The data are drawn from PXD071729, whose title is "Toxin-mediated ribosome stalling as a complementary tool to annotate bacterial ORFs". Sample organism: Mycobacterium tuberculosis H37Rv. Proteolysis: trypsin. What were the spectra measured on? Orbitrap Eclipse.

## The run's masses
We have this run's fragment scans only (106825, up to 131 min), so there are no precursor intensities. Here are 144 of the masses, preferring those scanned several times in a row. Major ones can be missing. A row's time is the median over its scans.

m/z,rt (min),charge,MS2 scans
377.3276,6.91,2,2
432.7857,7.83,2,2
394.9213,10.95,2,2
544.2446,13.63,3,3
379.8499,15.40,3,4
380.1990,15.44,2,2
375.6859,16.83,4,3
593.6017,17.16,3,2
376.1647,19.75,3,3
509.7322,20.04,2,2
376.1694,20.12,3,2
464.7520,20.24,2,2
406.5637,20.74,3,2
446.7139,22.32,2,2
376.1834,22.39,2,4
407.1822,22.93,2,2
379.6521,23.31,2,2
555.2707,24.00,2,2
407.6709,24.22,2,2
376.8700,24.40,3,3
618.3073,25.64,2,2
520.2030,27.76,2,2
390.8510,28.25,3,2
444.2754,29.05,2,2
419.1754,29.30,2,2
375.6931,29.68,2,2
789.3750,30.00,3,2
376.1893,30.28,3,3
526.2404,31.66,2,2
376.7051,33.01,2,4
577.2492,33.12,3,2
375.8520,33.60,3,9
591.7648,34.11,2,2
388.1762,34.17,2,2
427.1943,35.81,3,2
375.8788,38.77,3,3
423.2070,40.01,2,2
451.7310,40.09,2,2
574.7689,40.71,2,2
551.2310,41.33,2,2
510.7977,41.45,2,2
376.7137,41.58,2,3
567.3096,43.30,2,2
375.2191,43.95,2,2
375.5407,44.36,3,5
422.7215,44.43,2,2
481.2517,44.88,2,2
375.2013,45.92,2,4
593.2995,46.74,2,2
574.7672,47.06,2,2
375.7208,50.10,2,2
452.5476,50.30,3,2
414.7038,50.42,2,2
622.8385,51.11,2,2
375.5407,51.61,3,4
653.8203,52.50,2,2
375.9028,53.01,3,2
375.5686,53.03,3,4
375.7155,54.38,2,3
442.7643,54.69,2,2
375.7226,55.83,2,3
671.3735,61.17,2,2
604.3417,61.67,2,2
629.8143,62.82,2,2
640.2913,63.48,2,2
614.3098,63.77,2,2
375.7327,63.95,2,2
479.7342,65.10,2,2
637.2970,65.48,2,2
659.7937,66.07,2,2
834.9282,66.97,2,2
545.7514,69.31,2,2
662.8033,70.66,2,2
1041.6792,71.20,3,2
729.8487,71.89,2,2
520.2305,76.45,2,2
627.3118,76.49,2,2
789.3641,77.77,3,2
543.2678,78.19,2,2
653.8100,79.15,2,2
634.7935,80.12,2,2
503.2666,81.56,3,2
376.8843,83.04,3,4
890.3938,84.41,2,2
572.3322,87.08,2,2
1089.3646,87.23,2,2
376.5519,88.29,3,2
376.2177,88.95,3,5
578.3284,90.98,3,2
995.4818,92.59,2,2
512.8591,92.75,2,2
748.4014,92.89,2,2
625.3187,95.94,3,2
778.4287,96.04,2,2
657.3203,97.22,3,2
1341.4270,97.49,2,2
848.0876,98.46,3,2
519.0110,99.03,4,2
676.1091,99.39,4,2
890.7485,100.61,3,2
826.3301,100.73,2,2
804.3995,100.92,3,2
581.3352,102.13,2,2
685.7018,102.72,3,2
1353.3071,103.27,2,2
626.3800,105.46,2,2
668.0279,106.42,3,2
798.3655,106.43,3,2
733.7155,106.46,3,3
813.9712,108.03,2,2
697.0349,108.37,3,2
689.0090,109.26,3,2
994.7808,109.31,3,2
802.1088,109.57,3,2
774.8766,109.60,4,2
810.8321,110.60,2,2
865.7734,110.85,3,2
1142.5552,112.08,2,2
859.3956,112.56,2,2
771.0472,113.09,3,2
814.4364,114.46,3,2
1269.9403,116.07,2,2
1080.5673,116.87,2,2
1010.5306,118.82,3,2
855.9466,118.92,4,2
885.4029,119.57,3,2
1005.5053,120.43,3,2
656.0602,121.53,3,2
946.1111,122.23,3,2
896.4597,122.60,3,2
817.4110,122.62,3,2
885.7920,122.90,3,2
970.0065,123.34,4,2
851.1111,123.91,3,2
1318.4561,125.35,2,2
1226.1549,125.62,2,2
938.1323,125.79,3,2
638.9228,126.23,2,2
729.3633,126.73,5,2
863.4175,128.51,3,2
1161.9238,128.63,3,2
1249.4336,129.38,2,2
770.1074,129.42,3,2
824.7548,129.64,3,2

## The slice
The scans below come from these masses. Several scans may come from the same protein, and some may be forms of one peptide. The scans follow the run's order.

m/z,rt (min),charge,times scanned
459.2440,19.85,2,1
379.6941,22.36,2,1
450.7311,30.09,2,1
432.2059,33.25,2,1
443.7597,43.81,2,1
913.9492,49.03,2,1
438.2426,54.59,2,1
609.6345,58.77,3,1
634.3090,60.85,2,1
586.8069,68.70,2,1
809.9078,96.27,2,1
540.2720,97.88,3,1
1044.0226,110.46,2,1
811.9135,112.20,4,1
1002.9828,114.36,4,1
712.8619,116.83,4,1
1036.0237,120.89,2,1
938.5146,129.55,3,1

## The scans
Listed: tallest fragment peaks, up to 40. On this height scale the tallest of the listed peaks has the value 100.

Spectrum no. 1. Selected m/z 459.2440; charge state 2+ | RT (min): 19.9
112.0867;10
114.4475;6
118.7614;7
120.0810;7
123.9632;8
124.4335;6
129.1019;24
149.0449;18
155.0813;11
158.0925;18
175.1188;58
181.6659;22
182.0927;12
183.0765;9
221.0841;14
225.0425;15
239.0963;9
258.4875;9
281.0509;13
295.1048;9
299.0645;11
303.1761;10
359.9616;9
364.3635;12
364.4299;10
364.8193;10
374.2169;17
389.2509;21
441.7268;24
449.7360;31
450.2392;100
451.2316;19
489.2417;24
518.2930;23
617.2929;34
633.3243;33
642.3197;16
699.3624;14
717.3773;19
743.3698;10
Matched peaks:
175.1188 y1
389.2509 y3
518.2930 y4
633.3243 y5
642.3197 b5
743.3698 b6
158.0925 y1-NH3
450.2392 p-H2O++
112.0867 imm. R-NH3
Rank 1: QRDELTR
Confidence: 98%
Competing matches: none close
Source protein: ESX-3 secretion-associated protein EspG3 (espG3, P9WJC7)

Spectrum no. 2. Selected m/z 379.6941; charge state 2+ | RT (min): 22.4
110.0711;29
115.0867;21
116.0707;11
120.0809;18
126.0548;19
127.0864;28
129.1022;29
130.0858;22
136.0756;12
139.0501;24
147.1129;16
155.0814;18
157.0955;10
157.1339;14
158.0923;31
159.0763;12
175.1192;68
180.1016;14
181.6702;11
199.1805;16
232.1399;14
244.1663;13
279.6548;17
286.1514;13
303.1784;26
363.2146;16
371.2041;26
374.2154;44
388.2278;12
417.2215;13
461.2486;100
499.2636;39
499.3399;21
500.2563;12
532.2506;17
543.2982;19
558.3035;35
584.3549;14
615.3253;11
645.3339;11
Matched peaks:
175.1192 y1
232.1399 y2
303.1784 y3
374.2154 y4
461.2486 y5
558.3035 y6
279.6548 y6++
615.3253 y7
158.0923 y1-NH3
286.1514 y3-NH3
116.0707 a1
127.0864 int GP-CO
155.0814 int GP
159.0763 int SA
Rank 1: [Acetyl]-TGPSAAGR
Confidence: 99%
Competing matches: none close
Source protein: ESX-1 secretion-associated protein EspG1 (espG1, P96210)

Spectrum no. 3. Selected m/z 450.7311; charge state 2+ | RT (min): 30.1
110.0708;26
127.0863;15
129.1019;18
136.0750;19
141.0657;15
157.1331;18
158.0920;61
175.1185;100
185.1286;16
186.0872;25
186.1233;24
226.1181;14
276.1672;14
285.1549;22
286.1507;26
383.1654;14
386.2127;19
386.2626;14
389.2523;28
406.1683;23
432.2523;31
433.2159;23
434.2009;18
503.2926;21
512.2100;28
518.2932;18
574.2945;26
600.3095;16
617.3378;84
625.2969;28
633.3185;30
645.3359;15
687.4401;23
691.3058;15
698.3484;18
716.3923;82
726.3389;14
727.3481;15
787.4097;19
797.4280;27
Compared with scan 1, this peptide measures about 17.03 Da lighter. Recurring here: that scan's y1, y3, y4 and y5. Moved by the same mass: scan 1's b5 to 625.2969, b6 to 726.3389.
Matched peaks:
175.1185 y1
276.1672 y2
389.2523 y3
518.2932 y4
633.3185 y5
383.1654 b3
512.2100 b4
625.2969 b5
726.3389 b6
158.0920 y1-NH3
386.2127 y6-H2O++
698.3484 a6
Rank 1: [Gln->pyro-Glu]-QRDELTR
Confidence: 99%
Competing matches: none close
Source protein: ESX-3 secretion-associated protein EspG3 (espG3, P9WJC7)

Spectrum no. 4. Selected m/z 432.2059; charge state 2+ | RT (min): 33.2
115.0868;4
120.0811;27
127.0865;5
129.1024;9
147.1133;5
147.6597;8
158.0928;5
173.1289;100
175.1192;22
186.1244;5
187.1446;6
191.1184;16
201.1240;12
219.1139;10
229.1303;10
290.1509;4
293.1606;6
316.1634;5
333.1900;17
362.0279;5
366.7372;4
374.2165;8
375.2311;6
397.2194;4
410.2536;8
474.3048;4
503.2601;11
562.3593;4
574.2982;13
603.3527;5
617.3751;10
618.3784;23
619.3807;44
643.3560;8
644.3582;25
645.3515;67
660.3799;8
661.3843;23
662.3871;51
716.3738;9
Matched peaks: none made
Rank 1: unknown
A peptide near this m/z would explain some peaks: FAAAEAAGR (2+), giving y1 175.1192, b2 219.1139, b3 290.1509, y4 374.2165, y5 503.2601, y6 574.2982, y8 716.3738

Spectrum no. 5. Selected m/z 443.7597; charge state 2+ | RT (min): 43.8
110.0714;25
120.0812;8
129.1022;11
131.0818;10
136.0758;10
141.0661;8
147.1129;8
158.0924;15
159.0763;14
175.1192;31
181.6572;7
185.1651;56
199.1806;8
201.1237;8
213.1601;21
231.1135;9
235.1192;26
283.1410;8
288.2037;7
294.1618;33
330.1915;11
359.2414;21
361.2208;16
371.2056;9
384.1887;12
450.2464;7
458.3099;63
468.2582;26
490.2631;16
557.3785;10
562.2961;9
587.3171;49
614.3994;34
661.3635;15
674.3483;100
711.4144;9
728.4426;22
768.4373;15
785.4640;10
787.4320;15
Matched peaks:
175.1192 y1
288.2037 y2
359.2414 y3
458.3099 y4
557.3785 y5
614.3994 y6
728.4426 y7
785.4640 y8
159.0763 b2
158.0924 y1-NH3
711.4144 y7-NH3
768.4373 y8-NH3
141.0661 b2-H2O
131.0818 a2
Rank 1: TGNGVVALR
Confidence: 99%
Competing matches: none close
Source protein: ESX-3 secretion-associated protein EspG3 (espG3, P9WJC7)
Probably mixed in: VLSPESVR (2+), giving b2 213.1601, y3 361.2208, y4 490.2631, y5 587.3171, y6 674.3483, y7 787.4320

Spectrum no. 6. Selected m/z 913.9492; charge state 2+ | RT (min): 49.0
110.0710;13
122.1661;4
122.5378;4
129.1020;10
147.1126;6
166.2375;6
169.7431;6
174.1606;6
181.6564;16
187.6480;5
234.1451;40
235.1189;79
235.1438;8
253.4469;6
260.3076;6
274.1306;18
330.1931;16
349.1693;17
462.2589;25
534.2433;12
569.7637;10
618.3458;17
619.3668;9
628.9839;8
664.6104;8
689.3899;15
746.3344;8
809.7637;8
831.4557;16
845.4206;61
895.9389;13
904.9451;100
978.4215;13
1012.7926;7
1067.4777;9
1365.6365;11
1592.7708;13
Matched peaks:
147.1126 y1
234.1451 y2
349.1693 y3
462.2589 y4
618.3458 y6
689.3899 y7
831.4557 y9
1592.7708 y17
845.4206 y18++
235.1189 b2
1067.4777 b11
534.2433 b11++
569.7637 b12++
1365.6365 b15
129.1020 y1-H2O
274.1306 b3-H2O
978.4215 b10-H2O
904.9451 p-H2O++
110.0710 imm. H
Rank 1: HPGGTTTQTDAAAGVLDSK
Confidence: 99%
Competing matches: none close
Source protein: ESX-1 secretion-associated protein EspG1 (espG1, P96210)

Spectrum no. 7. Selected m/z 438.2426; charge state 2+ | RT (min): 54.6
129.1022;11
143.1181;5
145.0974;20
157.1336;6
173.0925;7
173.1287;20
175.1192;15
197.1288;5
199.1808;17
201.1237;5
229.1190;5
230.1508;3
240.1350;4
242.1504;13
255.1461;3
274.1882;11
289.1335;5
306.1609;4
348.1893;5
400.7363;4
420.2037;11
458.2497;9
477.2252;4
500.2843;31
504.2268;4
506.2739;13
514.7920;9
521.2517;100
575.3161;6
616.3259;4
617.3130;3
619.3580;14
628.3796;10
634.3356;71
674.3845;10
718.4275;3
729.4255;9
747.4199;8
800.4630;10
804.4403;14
Matched peaks:
175.1192 y1
306.1609 y2
420.2037 y3
521.2517 y4
634.3356 y5
747.4199 y6
804.4403 y7
242.1504 b3
289.1335 y2-NH3
504.2268 y4-NH3
616.3259 y5-H2O
617.3130 y5-NH3
Rank 1: AGLITNMR
Confidence: 99%
Competing matches: none close
Source protein: Conserved protein (Rv0760c, I6WZD7)
Probably mixed in: TAILDATKPEVR (3+), giving b2 173.0925, y2 274.1882, y4 500.2843, y5 628.3796, y6 729.4255, y7 800.4630

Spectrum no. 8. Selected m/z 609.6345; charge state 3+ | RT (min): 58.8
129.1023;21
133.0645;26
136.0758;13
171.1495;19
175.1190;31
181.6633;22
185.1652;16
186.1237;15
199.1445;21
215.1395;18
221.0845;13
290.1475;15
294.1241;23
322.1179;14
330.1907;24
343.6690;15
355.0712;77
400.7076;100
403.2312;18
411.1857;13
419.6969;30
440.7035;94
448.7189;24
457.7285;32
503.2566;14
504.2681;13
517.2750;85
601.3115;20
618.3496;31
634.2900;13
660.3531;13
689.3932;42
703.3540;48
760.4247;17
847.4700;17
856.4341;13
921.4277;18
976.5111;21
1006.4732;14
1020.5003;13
Matched peaks:
618.3496 y6
689.3932 y7
760.4247 y8
129.1023 y1-H2O
601.3115 y6-NH3
634.2900 b7-H2O
Rank 1: HPGGTTTQTDAAAGVLDSK
Confidence: 60%
Competing matches: none close
Source protein: ESX-1 secretion-associated protein EspG1 (espG1, P96210), if the peptide is right

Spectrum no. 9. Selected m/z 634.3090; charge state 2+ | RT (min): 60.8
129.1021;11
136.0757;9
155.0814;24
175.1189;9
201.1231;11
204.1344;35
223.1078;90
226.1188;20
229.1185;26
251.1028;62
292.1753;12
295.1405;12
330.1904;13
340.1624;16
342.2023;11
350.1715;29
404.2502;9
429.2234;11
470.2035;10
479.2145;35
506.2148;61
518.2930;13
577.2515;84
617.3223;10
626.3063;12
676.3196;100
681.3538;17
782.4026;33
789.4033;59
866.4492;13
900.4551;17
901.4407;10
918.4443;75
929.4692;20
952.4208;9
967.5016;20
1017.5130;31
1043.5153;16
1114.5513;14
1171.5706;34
Matched peaks:
175.1189 y1
506.2148 y4
577.2515 y5
676.3196 y6
789.4033 y7
918.4443 y8
1017.5130 y9
251.1028 b2
350.1715 b3
479.2145 b4
223.1078 a2
201.1231 int VE-CO
229.1185 int VE
342.2023 int VEI
136.0757 imm. Y
Rank 1: SYVEIVAGC[Carbamidomethyl]NR
Confidence: 99%
Competing matches: none close
Source protein: ESX-3 secretion-associated protein EspG3 (espG3, P9WJC7)

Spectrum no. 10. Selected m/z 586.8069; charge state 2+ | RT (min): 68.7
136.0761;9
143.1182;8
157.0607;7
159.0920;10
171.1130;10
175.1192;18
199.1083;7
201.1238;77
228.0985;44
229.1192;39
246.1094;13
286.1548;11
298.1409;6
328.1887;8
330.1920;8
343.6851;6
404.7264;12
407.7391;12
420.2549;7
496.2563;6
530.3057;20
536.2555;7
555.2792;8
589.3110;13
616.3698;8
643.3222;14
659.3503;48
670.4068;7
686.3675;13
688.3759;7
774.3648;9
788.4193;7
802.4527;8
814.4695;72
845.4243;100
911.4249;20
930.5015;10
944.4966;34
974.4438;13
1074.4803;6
Matched peaks:
175.1192 y1
530.3057 y4
659.3503 y5
845.4243 y6
944.4966 y7
229.1192 b2
328.1887 b3
286.1548 y2-NH3
496.2563 b4-H2O
201.1238 a2
159.0920 imm. W
Rank 1: DIVWEQVQR
Confidence: 99%
Competing matches: none close
Source protein: ESX-1 secretion-associated protein EspG1 (espG1, P96210)

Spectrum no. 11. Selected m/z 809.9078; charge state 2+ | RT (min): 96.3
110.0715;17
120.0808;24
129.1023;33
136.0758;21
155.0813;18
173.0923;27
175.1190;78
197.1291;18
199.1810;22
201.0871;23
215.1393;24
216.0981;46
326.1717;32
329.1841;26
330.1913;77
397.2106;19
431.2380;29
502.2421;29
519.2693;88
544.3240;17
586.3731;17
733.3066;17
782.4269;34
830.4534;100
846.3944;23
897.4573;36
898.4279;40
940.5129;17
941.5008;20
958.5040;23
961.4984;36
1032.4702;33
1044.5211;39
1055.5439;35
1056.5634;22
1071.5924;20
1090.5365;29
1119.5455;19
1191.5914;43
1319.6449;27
Matched peaks:
175.1190 y1
431.2380 y4
544.3240 y5
782.4269 y7
897.4573 y8
1044.5211 y9
1191.5914 y10
1319.6449 y12
201.0871 b2
173.0923 a2
110.0715 imm. H
120.0808 imm. F
Rank 1: EAVGAFFDTHIAANR
Confidence: 90%
Competing matches: none close
Source protein: Conserved protein (Rv0760c, I6WZD7)

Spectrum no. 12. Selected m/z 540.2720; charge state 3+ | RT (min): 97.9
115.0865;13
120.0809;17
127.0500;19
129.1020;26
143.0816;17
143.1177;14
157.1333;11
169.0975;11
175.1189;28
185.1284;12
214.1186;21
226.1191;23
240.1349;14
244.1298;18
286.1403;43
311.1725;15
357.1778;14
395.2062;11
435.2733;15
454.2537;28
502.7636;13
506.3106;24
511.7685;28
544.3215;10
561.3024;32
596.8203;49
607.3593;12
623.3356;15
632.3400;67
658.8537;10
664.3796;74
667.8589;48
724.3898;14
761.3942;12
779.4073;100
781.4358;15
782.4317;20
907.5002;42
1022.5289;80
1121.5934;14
Same neutral mass as scan 11, at another charge, but 2 min later. Recurring here: scan 11's y1, y5 and y7.
Matched peaks:
175.1189 y1
544.3215 y5
782.4317 y7
357.1778 b4
120.0809 imm. F
Rank 1: EAVGAFFDTHIAANR
Confidence: 90%
Competing matches: none close
Source protein: Conserved protein (Rv0760c, I6WZD7)
Probably mixed in: GDLAAAVDKDGTAFLR (3+), giving b3 286.1403, y3 435.2733, y4 506.3106, y5 607.3593, y6 664.3796, y7 779.4073, y8 907.5002, y9 1022.5289, y10 1121.5934

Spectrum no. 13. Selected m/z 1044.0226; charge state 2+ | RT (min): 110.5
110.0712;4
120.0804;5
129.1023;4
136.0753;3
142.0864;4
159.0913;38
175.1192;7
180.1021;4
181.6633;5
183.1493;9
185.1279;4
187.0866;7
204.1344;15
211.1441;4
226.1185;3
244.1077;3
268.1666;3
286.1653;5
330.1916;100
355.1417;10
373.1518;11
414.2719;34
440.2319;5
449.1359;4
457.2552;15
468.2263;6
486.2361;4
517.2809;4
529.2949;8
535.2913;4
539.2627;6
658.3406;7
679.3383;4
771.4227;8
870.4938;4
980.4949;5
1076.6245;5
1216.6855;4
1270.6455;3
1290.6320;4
Matched peaks:
204.1344 y2
414.2719 y4
529.2949 y5
658.3406 y6
771.4227 y7
870.4938 y8
1270.6455 y12
373.1518 b3
486.2361 b4
129.1023 y1-H2O
355.1417 b3-H2O
468.2263 b4-H2O
539.2627 b5-H2O
183.1493 int PI-CO
185.1279 int LA
211.1441 int PI
244.1077 int GW
268.1666 int PIG
449.1359 int M[Oxidation]ADD
159.0913 imm. W
Rank 1: EGWLALM[Oxidation]ADDVVIEDPIGK
Confidence: 99%
Competing matches: none close
Source protein: Conserved protein (Rv0760c, I6WZD7)

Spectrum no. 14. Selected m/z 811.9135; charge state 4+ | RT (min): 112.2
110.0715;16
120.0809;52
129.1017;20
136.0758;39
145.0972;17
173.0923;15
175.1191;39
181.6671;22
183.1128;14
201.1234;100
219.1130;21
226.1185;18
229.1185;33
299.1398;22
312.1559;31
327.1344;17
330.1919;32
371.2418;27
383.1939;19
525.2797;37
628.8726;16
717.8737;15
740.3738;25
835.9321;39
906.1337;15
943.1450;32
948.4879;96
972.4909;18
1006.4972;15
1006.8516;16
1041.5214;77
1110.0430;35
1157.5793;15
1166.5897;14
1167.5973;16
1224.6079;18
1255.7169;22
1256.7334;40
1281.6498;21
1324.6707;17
Matched peaks:
175.1191 y1
525.2797 y14+++
835.9321 y15++
948.4879 y17++
1041.5214 y19++
1110.0430 y20++
740.3738 y20+++
1166.5897 y21++
906.1337 y25+++
972.4909 y27+++
229.1185 b2
1157.5793 y21-H2O++
312.1559 b3-H2O
383.1939 b4-H2O
201.1234 a2
145.0972 int TA-CO
173.0923 int TA
226.1185 int PQ
110.0715 imm. H
Rank 1: DLTAQGVLDLHGEPQPTVAEMVETLGRPDR
Confidence: 90%
Competing matches: none close
Source protein: ESX-1 secretion-associated protein EspG1 (espG1, P96210)

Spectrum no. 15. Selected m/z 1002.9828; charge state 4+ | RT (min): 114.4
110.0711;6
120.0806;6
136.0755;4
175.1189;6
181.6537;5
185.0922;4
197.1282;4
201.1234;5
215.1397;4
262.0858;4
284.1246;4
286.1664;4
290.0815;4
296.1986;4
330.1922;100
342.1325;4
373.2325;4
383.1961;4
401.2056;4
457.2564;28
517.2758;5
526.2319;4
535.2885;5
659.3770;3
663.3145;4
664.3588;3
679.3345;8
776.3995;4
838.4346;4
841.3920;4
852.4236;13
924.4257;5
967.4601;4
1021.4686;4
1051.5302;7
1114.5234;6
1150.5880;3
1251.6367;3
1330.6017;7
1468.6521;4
Matched peaks:
175.1189 y1
852.4236 y8
967.4601 y9
1114.5234 y10
1330.6017 y12
215.1397 b2
197.1282 b2-H2O
296.1986 b3-H2O
110.0711 imm. H
120.0806 imm. F
Rank 1: LTVTC[Carbamidomethyl]EETFPSSSPDEIAHILVLHSEFDGGFTSEVR with an M+2 precursor
Confidence: 60%
Competing matches: none close
Source protein: Conserved protein (Rv0760c, I6WZD7), if the peptide is right

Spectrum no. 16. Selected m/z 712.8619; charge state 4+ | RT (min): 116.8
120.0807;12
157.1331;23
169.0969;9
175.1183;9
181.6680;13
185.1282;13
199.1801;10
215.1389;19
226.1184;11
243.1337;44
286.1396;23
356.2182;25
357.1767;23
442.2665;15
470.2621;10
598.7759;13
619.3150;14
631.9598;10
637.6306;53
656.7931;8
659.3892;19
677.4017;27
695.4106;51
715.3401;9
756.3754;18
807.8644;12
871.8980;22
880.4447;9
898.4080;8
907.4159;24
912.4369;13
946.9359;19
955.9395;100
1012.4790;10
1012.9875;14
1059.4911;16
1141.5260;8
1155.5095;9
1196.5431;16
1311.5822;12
Matched peaks:
175.1183 y1
619.3150 y6
756.3754 y7
1059.4911 y10
1196.5431 y11
598.7759 y11++
1311.5822 y12
807.8644 y14++
871.8980 y16++
907.4159 y17++
955.9395 y18++
637.6306 y18+++
1012.4790 y19++
185.1282 b2
357.1767 b4
470.2621 b5
898.4080 y17-H2O++
946.9359 y18-H2O++
157.1331 a2
442.2665 a5
169.0969 int PA
215.1389 int LE-CO
226.1184 int PAG
243.1337 int LE
286.1396 int LDG
356.2182 int LLE
1012.9875 y19++ iso1
Rank 1: ALDGLLELLPAGAW[Trp->Kynurenin]LDHTSDHAQASSR
Confidence: 85%
Competing matches: none close
Source protein: ESX-1 secretion-associated protein EspG1 (espG1, P96210)

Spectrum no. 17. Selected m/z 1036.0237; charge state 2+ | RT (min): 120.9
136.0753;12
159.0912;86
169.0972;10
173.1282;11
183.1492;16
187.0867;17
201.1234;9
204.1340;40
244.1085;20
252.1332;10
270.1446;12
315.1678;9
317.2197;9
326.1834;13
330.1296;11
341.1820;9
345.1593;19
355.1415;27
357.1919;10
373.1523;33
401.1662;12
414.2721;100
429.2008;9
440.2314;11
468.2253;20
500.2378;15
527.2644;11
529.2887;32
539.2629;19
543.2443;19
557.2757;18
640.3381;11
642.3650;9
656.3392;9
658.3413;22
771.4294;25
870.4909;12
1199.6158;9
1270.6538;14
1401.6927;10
Compared with scan 13, this peptide measures about 16.00 Da lighter. Shared peaks include scan 13's b3, y2, y4, y5, y6, y7, y8 and y12.
Matched peaks:
204.1340 y2
317.2197 y3
414.2721 y4
529.2887 y5
658.3413 y6
771.4294 y7
870.4909 y8
1199.6158 y11
1270.6538 y12
1401.6927 y13
373.1523 b3
557.2757 b5
640.3381 y6-H2O
355.1415 b3-H2O
468.2253 b4-H2O
539.2629 b5-H2O
345.1593 a3
244.1085 int GW
330.1296 int DDV
357.1919 int GWL
401.1662 int ADDV
429.2008 int DDVV
159.0912 imm. W
Rank 1: EGWLALMADDVVIEDPIGK
Confidence: 99%
Competing matches: none close
Source protein: Conserved protein (Rv0760c, I6WZD7)

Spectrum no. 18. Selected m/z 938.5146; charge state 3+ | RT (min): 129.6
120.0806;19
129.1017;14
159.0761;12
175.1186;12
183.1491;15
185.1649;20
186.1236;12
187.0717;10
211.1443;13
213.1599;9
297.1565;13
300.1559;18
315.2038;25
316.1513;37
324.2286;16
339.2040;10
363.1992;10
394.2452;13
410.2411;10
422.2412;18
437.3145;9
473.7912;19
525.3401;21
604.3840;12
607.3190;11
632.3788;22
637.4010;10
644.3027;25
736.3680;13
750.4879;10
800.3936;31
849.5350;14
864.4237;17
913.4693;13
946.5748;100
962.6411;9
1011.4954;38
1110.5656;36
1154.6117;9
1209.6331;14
Matched peaks:
315.2038 y3
525.3401 y5
946.5748 y9
473.7912 y9++
316.1513 b3
129.1017 y1-H2O
324.2286 int ILP
422.2412 int IPPN
437.3145 int ILPI
632.3788 int PPNLPL
120.0806 imm. F
Rank 1: SDILPISFGFPFGFSAAIPPNLPLPAK
Confidence: 60%
Competing matches: none close
Source protein: Phospholipid/glycerol acyltransferase domain-containing protein (Rv1428c, O06830), if the peptide is right
Probably mixed in: DALVSTFQDLYGPAQVVFQEMITSR (3+), giving y1 175.1186, b2 187.0717, b3 300.1559, y3 363.1992, y6 736.3680, y7 864.4237, y8 1011.4954, y9 1110.5656, y10 1209.6331

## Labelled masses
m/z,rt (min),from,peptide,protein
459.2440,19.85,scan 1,QRDELTR,espG3
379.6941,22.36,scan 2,[Acetyl]-TGPSAAGR,espG1
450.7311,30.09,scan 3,[Gln->pyro-Glu]-QRDELTR,espG3
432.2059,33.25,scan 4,unassigned,-
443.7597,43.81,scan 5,TGNGVVALR,espG3
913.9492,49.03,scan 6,HPGGTTTQTDAAAGVLDSK,espG1
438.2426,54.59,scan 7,AGLITNMR,Conserved protein (I6WZD7)
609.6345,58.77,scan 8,HPGGTTTQTDAAAGVLDSK (uncertain),"espG1, if the peptide is right"
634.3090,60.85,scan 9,SYVEIVAGC[Carbamidomethyl]NR,espG3
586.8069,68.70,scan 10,DIVWEQVQR,espG1
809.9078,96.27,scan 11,EAVGAFFDTHIAANR,Conserved protein (I6WZD7)
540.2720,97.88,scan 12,EAVGAFFDTHIAANR,Conserved protein (I6WZD7)
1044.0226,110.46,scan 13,EGWLALM[Oxidation]ADDVVIEDPIGK,Conserved protein (I6WZD7)
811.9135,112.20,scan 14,DLTAQGVLDLHGEPQPTVAEMVETLGRPDR,espG1
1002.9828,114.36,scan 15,LTVTC[Carbamidomethyl]EETFPSSSPDEIAHILVLHSEFDGGFTSEVR with an M+2 precursor (uncertain),"Conserved protein (I6WZD7), if the peptide is right"
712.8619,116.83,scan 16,ALDGLLELLPAGAW[Trp->Kynurenin]LDHTSDHAQASSR,espG1
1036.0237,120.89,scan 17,EGWLALMADDVVIEDPIGK,Conserved protein (I6WZD7)
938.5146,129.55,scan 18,SDILPISFGFPFGFSAAIPPNLPLPAK (uncertain),"Phospholipid/glycerol acyltransferase domain-containing protein (O06830), if the peptide is right"

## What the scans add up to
- Scans 1, 3, 5 and 9: 3 peptides of ESX-3 secretion-associated protein EspG3 (espG3, P9WJC7). These scans cover residues 50-56, 118-126 and 209-219 of its 295 residues.
- Scans 2, 6, 10, 14 and 16: 5 peptides of ESX-1 secretion-associated protein EspG1 (espG1, P96210). These scans cover residues 2-9, 55-93, 208-226 and 256-282 of its 283 residues. Scan 8 may belong here too.
- Scans 7, 11, 12, 13 and 17: 3 peptides of Conserved protein (Rv0760c, I6WZD7). These scans cover residues 26-44, 58-72 and 118-125 of its 139 residues. Scan 15 may belong here too.